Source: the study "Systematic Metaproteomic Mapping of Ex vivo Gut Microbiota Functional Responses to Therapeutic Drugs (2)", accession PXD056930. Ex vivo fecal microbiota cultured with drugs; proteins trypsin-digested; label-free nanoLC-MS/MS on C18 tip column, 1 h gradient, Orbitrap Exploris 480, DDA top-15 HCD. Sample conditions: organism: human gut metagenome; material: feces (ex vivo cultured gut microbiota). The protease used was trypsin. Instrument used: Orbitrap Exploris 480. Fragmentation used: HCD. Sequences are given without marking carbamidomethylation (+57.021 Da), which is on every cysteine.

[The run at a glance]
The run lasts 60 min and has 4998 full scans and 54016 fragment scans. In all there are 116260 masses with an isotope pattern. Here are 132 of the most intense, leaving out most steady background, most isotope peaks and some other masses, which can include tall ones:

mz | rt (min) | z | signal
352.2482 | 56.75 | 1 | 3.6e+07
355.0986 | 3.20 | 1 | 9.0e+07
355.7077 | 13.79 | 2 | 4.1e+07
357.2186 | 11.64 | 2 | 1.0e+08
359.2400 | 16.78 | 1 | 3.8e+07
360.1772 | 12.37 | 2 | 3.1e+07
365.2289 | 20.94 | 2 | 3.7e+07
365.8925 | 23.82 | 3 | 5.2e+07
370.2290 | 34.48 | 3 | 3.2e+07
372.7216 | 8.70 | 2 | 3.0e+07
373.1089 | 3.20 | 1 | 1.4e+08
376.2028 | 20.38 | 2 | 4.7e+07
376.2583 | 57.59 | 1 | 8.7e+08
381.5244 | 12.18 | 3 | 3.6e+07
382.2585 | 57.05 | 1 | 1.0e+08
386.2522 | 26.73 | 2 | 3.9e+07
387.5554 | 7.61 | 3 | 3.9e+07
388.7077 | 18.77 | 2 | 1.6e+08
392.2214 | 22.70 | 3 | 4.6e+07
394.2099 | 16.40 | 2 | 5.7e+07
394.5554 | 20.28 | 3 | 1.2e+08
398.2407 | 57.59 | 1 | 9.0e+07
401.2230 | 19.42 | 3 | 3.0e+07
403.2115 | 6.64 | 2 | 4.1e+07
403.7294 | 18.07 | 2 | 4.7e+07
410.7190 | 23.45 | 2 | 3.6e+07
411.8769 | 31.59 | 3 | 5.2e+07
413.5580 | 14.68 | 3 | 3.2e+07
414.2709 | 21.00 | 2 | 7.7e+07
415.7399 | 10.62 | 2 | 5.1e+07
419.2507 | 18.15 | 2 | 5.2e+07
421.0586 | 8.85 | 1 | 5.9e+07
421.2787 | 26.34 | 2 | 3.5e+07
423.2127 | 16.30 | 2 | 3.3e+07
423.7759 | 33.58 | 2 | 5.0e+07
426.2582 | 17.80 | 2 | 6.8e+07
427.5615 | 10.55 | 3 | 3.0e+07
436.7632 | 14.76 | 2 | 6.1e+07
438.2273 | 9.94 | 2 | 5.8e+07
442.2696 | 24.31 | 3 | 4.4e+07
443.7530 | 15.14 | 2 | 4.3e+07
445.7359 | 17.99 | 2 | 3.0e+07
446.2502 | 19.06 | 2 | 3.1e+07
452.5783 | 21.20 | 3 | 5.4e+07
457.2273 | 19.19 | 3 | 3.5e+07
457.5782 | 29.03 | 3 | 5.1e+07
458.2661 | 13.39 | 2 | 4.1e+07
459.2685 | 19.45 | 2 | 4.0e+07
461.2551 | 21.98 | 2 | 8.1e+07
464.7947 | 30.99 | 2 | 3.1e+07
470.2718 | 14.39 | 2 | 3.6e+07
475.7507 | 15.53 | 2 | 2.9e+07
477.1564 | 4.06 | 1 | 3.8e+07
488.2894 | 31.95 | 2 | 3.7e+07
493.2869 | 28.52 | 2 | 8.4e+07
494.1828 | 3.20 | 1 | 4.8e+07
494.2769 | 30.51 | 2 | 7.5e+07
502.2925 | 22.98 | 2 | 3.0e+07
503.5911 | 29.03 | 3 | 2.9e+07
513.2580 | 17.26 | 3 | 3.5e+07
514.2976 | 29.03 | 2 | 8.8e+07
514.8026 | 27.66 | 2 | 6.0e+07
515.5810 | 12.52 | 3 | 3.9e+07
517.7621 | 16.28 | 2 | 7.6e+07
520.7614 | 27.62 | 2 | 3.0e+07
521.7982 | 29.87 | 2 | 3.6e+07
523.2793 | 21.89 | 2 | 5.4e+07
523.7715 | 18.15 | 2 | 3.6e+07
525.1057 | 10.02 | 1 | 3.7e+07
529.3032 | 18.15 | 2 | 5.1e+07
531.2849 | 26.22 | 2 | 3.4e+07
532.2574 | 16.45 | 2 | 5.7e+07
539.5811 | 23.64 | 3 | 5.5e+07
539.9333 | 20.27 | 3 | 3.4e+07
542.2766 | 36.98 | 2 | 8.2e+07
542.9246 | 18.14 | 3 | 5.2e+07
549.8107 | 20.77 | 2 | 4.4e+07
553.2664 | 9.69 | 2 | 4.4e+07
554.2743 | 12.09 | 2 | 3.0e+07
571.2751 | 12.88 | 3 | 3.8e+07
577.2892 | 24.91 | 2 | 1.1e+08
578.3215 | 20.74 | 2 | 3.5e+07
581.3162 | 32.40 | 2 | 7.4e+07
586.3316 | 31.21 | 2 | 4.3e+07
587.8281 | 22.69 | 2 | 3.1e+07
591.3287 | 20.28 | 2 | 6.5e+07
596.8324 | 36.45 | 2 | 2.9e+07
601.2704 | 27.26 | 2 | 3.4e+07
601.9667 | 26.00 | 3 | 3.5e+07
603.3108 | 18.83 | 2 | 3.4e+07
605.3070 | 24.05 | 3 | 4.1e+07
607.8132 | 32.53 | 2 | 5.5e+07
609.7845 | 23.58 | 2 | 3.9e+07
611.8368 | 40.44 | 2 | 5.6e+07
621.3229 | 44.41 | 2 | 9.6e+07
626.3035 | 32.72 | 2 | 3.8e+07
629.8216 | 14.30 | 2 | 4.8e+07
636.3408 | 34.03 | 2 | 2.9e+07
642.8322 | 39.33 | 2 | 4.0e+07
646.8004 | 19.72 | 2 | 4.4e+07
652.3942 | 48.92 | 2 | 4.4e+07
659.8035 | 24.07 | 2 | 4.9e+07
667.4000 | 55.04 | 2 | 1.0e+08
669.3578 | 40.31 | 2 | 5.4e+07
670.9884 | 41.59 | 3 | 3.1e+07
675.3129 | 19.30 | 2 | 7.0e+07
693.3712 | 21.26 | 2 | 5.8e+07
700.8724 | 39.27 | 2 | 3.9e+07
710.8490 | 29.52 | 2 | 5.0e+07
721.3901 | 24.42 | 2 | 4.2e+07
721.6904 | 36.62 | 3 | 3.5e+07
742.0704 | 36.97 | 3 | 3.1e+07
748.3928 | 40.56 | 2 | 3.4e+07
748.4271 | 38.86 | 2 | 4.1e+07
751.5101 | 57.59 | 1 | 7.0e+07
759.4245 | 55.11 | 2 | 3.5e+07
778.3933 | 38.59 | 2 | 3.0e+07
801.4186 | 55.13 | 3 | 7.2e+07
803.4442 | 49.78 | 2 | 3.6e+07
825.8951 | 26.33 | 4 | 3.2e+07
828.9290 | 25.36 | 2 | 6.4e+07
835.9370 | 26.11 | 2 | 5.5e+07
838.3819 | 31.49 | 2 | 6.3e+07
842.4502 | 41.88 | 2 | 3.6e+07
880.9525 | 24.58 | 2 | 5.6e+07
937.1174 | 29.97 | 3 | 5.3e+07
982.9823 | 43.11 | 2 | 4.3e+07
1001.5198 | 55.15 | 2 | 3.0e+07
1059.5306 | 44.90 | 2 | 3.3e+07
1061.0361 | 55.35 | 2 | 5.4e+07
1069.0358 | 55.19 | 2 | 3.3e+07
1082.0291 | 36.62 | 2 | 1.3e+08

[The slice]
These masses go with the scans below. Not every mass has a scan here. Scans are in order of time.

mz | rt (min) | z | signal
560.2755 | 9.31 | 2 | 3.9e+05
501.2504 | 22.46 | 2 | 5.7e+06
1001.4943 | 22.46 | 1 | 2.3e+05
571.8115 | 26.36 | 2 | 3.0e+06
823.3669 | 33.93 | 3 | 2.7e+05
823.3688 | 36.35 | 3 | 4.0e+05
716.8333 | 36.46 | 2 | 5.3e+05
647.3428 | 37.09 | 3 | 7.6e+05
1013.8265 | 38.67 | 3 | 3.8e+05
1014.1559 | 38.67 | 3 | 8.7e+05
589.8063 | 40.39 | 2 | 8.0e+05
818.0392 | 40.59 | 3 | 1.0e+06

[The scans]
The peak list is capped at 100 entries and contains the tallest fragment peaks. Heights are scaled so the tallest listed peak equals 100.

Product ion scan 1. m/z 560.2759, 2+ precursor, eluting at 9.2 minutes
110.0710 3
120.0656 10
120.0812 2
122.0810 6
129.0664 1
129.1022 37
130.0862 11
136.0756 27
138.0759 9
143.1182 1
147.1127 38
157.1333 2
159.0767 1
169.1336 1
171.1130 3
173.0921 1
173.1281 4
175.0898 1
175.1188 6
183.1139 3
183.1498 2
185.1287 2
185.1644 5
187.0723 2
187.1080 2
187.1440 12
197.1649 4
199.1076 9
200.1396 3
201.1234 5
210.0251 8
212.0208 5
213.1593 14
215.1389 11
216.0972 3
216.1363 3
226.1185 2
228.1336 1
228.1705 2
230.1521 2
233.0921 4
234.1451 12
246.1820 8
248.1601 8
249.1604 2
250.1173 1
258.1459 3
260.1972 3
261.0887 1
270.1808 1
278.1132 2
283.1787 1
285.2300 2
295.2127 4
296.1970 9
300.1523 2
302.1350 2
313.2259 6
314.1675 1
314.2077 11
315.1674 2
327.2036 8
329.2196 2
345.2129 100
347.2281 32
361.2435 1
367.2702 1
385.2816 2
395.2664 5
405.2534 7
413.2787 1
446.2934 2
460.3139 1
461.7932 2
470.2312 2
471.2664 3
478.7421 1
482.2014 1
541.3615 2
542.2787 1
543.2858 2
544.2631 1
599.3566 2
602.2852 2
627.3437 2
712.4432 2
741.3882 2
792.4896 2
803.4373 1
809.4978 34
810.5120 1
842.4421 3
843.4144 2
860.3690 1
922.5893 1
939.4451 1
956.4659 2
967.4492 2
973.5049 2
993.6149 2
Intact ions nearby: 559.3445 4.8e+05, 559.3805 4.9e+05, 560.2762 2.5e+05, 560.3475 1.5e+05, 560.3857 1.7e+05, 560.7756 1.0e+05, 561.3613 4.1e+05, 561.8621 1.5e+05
Peptide: YNTNHETLK, probability 0.90
Fragment matches: immonium H at 110.0710, y1-H2O at 129.1022, y1-NH3 at 130.0862, immonium Y at 136.0756, y1 at 147.1127, a2 at 250.1173, y2 at 260.1972, b2-NH3 at 261.0887, b2 at 278.1132, y3 at 361.2435, y8-NH3^2 at 470.2312, y8^2 at 478.7421, y5 at 627.3437, y6 at 741.3882, y7 at 842.4421, y8-NH3 at 939.4451, y8 at 956.4659

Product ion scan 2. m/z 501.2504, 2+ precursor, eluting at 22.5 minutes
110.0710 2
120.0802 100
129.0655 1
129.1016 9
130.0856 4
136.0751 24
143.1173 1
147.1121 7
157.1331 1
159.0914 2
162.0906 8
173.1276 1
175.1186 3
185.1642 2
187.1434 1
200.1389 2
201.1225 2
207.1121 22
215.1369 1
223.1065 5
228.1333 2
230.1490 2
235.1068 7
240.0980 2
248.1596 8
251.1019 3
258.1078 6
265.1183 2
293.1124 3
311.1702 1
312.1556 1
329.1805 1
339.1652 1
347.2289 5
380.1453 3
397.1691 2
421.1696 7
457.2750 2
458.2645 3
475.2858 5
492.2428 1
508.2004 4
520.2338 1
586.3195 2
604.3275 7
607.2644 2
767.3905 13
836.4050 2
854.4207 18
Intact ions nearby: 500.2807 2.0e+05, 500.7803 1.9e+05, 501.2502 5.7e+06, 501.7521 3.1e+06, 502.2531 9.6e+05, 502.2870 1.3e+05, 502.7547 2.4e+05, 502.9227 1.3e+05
Peptide: FSYEQVTK, probability 0.99
Fragment matches: immonium F at 120.0802, y1-H2O at 129.1016, y1-NH3 at 130.0856, immonium Y at 136.0751, y1 at 147.1121, internal-VT-CO at 173.1276, internal-QV-CO at 200.1389, internal-VT at 201.1225, a2 at 207.1121, internal-SY-CO at 223.1065, internal-QV at 228.1333, y2-H2O at 230.1490, b2 at 235.1068, internal-EQ-H2O at 240.0980, y2 at 248.1596, internal-SY at 251.1019, internal-EQ at 258.1078, internal-YE-CO at 265.1183, internal-YE at 293.1124, internal-QVT-H2O at 311.1702, internal-QVT at 329.1805, y3 at 347.2289, internal-SYE at 380.1453, internal-YEQ at 421.1696, y4-H2O at 457.2750, y4 at 475.2858, precursor-H2O^2 at 492.2428, internal-SYEQ at 508.2004, y5-H2O at 586.3195, y5 at 604.3275, y6 at 767.3905, y7-H2O at 836.4050, y7 at 854.4207

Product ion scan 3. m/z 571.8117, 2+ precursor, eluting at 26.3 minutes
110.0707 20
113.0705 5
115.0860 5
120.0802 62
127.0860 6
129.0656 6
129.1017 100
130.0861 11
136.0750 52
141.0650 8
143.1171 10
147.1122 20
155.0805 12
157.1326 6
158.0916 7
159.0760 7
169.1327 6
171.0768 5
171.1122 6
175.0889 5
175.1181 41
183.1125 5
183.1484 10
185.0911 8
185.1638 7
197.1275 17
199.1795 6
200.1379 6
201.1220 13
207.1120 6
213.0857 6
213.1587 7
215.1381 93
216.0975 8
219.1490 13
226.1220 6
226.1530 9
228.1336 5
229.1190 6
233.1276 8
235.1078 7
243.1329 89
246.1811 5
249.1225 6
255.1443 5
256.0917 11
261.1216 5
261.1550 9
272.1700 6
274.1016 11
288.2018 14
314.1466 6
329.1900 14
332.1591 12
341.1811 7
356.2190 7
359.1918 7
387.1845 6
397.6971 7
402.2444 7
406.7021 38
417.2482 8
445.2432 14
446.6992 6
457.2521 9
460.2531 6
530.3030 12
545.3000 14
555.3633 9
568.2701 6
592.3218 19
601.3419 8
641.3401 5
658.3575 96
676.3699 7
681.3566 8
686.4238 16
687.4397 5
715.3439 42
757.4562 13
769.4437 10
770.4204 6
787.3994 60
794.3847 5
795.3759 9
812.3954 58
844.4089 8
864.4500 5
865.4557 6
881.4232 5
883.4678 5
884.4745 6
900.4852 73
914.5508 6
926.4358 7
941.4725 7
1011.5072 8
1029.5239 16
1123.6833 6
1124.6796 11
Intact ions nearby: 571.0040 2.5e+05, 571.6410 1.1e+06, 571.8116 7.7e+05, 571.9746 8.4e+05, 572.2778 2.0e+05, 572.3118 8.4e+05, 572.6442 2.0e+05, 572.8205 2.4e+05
Peptide: LELEGAQNLR, probability 0.99
Fragment matches: y1-NH3 at 158.0916, y1 at 175.1181, a2 at 215.1381, b2 at 243.1329, y2 at 288.2018, internal-AQN at 314.1466, b3 at 356.2190, y3 at 402.2444, y4 at 530.3030, y5 at 601.3419, y6-NH3 at 641.3401, y6 at 658.3575, y7 at 787.3994, y8-NH3 at 883.4678, y8 at 900.4852, y9-H2O at 1011.5072, y9 at 1029.5239
Another precursor seems to contribute: KPSFLITNPGSNQGPR, 3+, precursor 571.64. Ions: b2 at 226.1530, y2 at 272.1700, y3 at 329.1900, y4 at 457.2521, b4 at 460.2531, b6 at 686.4238, y7 at 715.3439, y8 at 812.3954, y9 at 926.4358

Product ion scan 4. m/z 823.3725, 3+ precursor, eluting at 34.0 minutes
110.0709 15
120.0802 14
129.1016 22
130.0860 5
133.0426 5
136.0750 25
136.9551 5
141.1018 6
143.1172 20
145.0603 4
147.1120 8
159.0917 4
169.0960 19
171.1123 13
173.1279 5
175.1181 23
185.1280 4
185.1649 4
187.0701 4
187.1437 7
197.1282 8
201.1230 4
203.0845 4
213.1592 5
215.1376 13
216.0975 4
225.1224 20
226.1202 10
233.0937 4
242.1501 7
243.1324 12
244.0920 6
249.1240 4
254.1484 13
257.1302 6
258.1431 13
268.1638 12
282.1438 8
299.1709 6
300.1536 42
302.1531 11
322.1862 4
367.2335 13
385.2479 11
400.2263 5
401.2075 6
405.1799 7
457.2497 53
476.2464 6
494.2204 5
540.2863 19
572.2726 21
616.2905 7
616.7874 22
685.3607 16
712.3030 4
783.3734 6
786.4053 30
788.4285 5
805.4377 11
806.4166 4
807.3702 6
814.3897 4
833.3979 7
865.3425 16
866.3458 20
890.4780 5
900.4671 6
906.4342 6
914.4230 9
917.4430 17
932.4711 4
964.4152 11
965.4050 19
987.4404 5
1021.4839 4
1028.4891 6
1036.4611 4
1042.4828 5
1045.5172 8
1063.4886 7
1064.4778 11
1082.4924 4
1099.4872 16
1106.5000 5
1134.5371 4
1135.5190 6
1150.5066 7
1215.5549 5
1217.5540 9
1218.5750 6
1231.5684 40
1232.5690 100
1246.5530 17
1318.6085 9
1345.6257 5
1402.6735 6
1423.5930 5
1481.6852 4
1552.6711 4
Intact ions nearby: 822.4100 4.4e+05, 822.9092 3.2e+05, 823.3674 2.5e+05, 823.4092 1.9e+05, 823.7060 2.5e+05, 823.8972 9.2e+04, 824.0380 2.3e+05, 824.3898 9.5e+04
Peptide: SGIM[Oxidation]CTIHAYTGDQMTLDGPQR, probability 0.99
Fragment matches: immonium H at 110.0709, immonium C(cam) at 133.0426, immonium Y at 136.0750, b2 at 145.0603, y1 at 175.1181, b3 at 258.1431, internal-IHA at 322.1862, y3 at 400.2263, b4 at 405.1799, y4 at 457.2497, b9^2 at 494.2204, y5 at 572.2726, y6 at 685.3607, b13^2 at 712.3030, y7 at 786.4053, y8 at 917.4430, b9 at 987.4404, y9-NH3 at 1028.4891, y9 at 1045.5172, b10 at 1150.5066, y11 at 1217.5540, y12 at 1318.6085, b13 at 1423.5930, y13 at 1481.6852
Another precursor seems to contribute: ELGIPAVVGCGDATER, 2+, precursor 822.41. Ions: b2 at 243.1324, b3 at 300.1536, y4 at 476.2464, y8 at 865.3425, y9 at 964.4152, y12 at 1231.5684

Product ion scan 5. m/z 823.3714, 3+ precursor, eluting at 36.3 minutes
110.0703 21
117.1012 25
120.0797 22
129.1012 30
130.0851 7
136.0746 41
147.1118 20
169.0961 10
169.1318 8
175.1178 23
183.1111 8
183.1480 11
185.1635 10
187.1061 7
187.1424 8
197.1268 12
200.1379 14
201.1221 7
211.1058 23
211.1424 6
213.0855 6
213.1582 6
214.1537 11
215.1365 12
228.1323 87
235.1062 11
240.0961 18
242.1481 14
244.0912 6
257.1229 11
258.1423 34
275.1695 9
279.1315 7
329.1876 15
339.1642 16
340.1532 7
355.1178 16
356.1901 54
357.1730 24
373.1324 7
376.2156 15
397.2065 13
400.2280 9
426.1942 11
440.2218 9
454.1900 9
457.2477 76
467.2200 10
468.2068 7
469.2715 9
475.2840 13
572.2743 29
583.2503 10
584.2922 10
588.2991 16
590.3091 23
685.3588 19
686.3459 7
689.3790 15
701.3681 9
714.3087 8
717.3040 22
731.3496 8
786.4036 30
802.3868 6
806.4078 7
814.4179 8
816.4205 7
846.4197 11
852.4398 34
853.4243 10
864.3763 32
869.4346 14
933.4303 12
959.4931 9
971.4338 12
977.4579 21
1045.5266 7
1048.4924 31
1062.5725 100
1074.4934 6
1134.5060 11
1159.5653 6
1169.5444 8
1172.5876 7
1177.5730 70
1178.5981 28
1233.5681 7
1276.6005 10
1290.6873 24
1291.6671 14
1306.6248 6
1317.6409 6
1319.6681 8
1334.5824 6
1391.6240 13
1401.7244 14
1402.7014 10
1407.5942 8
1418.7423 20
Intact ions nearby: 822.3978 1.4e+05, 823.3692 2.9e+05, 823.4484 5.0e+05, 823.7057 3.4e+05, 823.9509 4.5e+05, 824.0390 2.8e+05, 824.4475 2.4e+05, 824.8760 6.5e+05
Same precursor as scan 4, but 2 min later. A modification may sit on another residue here, which would move the fragments between the two sites. Shared peaks include that scan's b3, y1, y3, y4, y5, y6 and y7.
Peptide: SGIMCTIHAYTGDQM[Oxidation]TLDGPQR, probability 0.99
Fragment matches: immonium H at 110.0703, immonium Y at 136.0746, y1 at 175.1178, b3 at 258.1423, y3 at 400.2280, y4-NH3 at 440.2218, y4 at 457.2477, y8^2 at 467.2200, y5 at 572.2743, y6 at 685.3588, y7 at 786.4036, y8-CH4SO at 869.4346, y8 at 933.4303, b9 at 971.4338, b10 at 1134.5060, y11-CH4SO at 1169.5444, y12 at 1334.5824, b13 at 1407.5942
Another precursor seems to contribute: VQQLDPIYVDVTQK, 2+, precursor 823.45. Ions: y1 at 147.1118, b2 at 228.1323, y2 at 275.1695, b3 at 356.1901, y3 at 376.2156, b4 at 469.2715, y4 at 475.2840, y5 at 590.3091, y6 at 689.3790, y7 at 852.4398, y9 at 1062.5725, y11 at 1290.6873, y12 at 1418.7423

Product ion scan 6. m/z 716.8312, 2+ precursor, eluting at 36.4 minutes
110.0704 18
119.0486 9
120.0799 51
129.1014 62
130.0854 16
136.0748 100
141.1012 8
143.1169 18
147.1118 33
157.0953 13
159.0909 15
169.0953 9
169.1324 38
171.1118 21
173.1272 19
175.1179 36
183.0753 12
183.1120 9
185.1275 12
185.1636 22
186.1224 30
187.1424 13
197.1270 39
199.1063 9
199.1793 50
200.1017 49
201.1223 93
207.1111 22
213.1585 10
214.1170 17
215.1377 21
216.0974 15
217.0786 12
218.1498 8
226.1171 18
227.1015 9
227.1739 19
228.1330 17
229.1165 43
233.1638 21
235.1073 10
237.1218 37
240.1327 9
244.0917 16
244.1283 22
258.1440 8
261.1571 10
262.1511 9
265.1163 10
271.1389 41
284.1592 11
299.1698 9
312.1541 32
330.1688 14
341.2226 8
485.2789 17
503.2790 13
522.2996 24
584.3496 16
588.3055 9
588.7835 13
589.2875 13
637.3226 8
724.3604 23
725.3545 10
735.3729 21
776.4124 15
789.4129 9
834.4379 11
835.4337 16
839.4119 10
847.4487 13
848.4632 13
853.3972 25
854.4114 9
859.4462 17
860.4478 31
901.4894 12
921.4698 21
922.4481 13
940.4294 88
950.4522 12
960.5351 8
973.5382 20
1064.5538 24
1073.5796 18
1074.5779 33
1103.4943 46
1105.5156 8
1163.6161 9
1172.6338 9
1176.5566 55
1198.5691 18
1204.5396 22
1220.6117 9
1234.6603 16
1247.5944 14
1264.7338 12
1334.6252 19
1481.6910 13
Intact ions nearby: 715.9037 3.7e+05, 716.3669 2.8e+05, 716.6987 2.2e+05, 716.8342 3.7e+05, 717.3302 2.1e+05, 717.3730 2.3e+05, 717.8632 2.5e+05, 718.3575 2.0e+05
Peptide: DLTYSESDFLSR, probability 0.99
Fragment matches: immonium F at 120.0799, immonium Y at 136.0748, y1 at 175.1179, a2 at 201.1223, b2 at 229.1165, y2 at 262.1511, b3-H2O at 312.1541, y4 at 522.2996, y5 at 637.3226, y6 at 724.3604, y7 at 853.3972, y8 at 940.4294, y9 at 1103.4943, y10 at 1204.5396

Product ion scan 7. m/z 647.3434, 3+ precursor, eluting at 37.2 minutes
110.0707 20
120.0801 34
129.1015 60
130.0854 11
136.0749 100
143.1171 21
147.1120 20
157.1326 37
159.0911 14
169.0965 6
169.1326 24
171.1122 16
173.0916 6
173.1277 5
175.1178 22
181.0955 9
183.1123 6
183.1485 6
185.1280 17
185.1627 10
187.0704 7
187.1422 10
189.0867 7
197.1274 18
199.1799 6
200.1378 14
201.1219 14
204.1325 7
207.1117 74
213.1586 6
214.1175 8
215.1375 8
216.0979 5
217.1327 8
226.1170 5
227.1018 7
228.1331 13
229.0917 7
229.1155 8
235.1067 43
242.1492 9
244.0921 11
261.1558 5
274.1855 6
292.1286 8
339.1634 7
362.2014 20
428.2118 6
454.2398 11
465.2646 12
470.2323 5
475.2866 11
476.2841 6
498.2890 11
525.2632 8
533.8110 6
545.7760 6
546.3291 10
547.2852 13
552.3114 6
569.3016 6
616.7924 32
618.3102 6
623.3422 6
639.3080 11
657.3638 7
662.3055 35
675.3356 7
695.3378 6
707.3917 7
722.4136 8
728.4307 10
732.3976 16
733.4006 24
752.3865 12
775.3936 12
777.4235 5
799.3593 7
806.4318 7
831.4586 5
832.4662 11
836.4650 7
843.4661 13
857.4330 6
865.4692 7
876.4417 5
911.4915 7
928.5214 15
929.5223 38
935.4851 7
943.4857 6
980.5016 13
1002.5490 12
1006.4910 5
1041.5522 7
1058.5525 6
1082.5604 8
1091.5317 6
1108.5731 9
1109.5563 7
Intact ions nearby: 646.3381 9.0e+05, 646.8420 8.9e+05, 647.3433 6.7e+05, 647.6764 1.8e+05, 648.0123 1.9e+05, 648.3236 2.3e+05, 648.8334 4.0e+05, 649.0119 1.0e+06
Peptide: STLLHAVGGLDTIDSGEVR, probability 0.90
Fragment matches: immonium H at 110.0707, y1 at 175.1178, b2 at 189.0867, y2 at 274.1855, y5 at 547.2852, b5 at 552.3114, b6 at 623.3422, y6 at 662.3055, b7 at 722.4136, y7 at 775.3936, b9 at 836.4650, y8 at 876.4417

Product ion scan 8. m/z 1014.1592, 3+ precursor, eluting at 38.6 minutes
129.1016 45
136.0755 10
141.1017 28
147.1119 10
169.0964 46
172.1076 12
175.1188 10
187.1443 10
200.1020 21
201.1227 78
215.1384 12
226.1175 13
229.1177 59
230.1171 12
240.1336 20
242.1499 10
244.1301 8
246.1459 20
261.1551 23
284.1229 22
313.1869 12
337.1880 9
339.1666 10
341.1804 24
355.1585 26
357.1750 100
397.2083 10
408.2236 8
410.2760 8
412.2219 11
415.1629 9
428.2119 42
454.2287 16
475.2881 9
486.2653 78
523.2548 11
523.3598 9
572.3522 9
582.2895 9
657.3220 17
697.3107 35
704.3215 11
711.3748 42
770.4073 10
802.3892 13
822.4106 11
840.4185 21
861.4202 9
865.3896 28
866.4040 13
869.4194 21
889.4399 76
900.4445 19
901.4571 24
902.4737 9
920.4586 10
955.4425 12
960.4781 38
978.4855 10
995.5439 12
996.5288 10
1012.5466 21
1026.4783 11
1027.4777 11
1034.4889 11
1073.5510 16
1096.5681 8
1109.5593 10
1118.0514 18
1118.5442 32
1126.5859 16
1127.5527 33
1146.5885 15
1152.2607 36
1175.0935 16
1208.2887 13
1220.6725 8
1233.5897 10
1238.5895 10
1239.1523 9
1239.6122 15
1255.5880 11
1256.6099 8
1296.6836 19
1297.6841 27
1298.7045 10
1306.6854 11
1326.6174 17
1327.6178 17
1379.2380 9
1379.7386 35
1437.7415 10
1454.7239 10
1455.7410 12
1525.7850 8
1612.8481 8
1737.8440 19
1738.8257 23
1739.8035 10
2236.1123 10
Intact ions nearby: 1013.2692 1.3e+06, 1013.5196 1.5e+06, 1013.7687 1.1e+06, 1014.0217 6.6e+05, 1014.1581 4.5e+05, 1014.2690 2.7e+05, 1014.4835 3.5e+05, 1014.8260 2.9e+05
Peptide: TLTKDDQVISAASCTTNCLAPMADTLNK as its M+1 isotope, probability 0.85
Fragment matches: y1-H2O at 129.1016, y1 at 147.1119, a2 at 187.1443, b2 at 215.1384, y2-NH3 at 244.1301, y2 at 261.1551, y4 at 475.2881, b7 at 802.3892, y8 at 889.4399, b8 at 901.4571, y9 at 960.4781, b9-H2O at 996.5288, y10 at 1073.5510, y11 at 1233.5897

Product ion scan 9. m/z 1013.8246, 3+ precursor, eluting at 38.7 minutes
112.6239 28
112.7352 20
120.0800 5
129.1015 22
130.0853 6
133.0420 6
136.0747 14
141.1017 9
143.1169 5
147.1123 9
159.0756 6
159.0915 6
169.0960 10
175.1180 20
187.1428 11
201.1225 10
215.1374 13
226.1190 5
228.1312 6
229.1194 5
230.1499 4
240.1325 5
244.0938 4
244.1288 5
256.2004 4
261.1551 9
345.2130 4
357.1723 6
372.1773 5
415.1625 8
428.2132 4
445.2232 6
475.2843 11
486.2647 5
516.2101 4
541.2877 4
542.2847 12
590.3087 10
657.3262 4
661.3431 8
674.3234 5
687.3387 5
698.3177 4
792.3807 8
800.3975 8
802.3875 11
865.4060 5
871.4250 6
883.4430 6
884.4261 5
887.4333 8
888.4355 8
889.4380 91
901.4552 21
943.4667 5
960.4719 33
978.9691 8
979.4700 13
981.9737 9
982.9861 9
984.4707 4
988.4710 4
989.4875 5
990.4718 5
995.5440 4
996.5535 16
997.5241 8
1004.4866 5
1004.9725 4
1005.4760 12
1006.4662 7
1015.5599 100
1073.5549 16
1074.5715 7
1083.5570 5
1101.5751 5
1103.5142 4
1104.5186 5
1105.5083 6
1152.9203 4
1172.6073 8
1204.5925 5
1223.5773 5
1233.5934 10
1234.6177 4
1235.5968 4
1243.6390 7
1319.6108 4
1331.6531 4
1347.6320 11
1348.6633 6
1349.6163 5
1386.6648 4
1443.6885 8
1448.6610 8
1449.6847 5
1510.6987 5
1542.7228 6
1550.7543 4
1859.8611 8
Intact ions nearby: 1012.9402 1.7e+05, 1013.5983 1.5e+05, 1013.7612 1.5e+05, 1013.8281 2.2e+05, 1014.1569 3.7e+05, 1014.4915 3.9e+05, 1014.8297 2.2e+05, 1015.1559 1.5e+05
Peptide: TLTKDDQVISAASCTTNCLAPMADTLNK, probability 0.99
Fragment matches: y1-H2O at 129.1015, y1-NH3 at 130.0853, immonium C(cam) at 133.0420, internal-AP-CO at 141.1017, y1 at 147.1123, internal-SA at 159.0756, internal-AP at 169.0960, a2 at 187.1428, internal-IS at 201.1225, b2 at 215.1374, internal-QV at 228.1312, internal-TK at 230.1499, y2-NH3 at 244.1288, y2 at 261.1551, internal-PMAD at 415.1625, y8^2 at 445.2232, y4 at 475.2843, internal-PMADT at 516.2101, b5-H2O at 541.2877, b5-NH3 at 542.2847, y5 at 590.3087, b13-NH3^2 at 657.3262, y6 at 661.3431, b6 at 674.3234, y7 at 792.3807, b7 at 802.3875, y8-H2O at 871.4250, b8-H2O at 883.4430, b8-NH3 at 884.4261, y8 at 889.4380, b8 at 901.4552, y9 at 960.4719, b9-NH3 at 997.5241, y10 at 1073.5549, b10-H2O at 1083.5570, b10 at 1101.5751, b11 at 1172.6073, y11 at 1233.5934, b12 at 1243.6390, y12 at 1347.6320, y13 at 1448.6610

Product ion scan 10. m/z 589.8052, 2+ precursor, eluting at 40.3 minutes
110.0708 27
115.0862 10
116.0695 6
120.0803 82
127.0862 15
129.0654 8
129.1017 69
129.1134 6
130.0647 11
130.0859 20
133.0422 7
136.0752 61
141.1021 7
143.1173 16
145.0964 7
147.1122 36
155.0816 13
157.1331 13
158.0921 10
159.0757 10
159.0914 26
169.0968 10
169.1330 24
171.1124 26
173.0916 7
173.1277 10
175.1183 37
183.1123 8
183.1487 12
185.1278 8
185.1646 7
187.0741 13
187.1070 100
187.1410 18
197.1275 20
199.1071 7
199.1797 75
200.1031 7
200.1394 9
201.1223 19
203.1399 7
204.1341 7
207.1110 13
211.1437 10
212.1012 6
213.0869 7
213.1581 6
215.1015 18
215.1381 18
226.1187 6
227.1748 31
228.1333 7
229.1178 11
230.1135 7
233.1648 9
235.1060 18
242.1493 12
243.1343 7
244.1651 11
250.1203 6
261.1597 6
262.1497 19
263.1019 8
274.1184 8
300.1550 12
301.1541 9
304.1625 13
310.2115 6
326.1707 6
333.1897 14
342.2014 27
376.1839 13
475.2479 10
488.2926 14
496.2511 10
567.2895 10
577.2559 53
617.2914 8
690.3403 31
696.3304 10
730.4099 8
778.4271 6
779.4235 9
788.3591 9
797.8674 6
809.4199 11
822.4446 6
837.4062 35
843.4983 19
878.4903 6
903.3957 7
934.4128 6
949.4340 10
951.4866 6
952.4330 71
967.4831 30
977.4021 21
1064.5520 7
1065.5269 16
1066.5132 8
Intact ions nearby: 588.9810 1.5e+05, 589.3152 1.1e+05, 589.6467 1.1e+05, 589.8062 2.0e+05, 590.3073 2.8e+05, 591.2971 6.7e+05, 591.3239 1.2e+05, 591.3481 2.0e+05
Peptide: LLDFLGEESR, probability 0.99
Fragment matches: immonium F at 120.0803, immonium R at 129.1134, y1-NH3 at 158.0921, y1 at 175.1183, a2 at 199.1797, b2 at 227.1748, y2 at 262.1497, internal-LGE at 300.1550, b3 at 342.2014, internal-LDF at 376.1839, y5 at 577.2559, y6 at 690.3403, y7 at 837.4062, y8 at 952.4330, y9 at 1065.5269

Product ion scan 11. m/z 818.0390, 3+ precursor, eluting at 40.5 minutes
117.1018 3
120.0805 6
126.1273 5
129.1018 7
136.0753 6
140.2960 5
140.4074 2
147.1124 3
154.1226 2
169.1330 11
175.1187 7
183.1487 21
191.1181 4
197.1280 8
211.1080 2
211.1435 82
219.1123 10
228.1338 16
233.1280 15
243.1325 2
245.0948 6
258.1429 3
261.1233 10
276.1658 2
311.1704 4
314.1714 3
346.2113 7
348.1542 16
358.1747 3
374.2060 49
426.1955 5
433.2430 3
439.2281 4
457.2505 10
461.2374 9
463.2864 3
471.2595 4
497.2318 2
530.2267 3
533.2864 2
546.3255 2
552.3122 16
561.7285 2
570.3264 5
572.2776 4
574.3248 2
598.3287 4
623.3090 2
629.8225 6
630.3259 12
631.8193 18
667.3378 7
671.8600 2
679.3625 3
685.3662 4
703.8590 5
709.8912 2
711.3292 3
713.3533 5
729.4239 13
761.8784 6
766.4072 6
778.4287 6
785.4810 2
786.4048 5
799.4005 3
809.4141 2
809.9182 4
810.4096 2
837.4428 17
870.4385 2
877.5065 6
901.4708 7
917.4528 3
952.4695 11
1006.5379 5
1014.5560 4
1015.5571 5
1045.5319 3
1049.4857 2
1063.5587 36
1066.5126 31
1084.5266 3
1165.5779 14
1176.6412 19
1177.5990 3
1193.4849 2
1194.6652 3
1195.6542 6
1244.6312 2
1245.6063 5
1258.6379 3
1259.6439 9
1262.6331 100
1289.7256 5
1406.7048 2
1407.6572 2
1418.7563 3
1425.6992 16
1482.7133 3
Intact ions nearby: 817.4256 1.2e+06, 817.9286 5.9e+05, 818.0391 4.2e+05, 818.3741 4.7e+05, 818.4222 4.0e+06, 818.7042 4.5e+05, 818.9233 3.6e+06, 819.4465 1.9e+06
Relative to scan 5, the neutral mass is about 16.00 Da lighter. Recurring here: scan 5's b3, y1, y4, y5, y6 and y7. Moved by the same mass: that scan's y8 to 917.4528.
Peptide: SGIMCTIHAYTGDQMTLDGPQR, probability 0.90
Fragment matches: immonium Y at 136.0753, y1 at 175.1187, b3 at 258.1429, y4 at 457.2505, y5 at 572.2776, y6 at 685.3662, y7 at 786.4048, y8 at 917.4528, y17^2 at 952.4695
Another precursor seems to contribute: VQFPM[Oxidation]IGDPTATLAR, 2+, precursor 816.92. Ions: b2 at 228.1338, y7 at 729.4239, y9 at 901.4708, y10 at 1014.5560, y12 at 1258.6379

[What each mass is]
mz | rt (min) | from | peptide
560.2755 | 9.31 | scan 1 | YNTNHETLK
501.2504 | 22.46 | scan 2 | FSYEQVTK
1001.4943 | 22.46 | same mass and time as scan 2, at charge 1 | FSYEQVTK
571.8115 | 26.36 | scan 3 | LELEGAQNLR
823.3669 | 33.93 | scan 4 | SGIM[Oxidation]CTIHAYTGDQMTLDGPQR
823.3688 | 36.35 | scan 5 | SGIMCTIHAYTGDQM[Oxidation]TLDGPQR
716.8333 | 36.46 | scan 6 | DLTYSESDFLSR
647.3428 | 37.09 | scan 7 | STLLHAVGGLDTIDSGEVR
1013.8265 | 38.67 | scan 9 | TLTKDDQVISAASCTTNCLAPMADTLNK
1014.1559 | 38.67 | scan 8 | TLTKDDQVISAASCTTNCLAPMADTLNK as its M+1 isotope
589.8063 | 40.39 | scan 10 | LLDFLGEESR
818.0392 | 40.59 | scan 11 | SGIMCTIHAYTGDQMTLDGPQR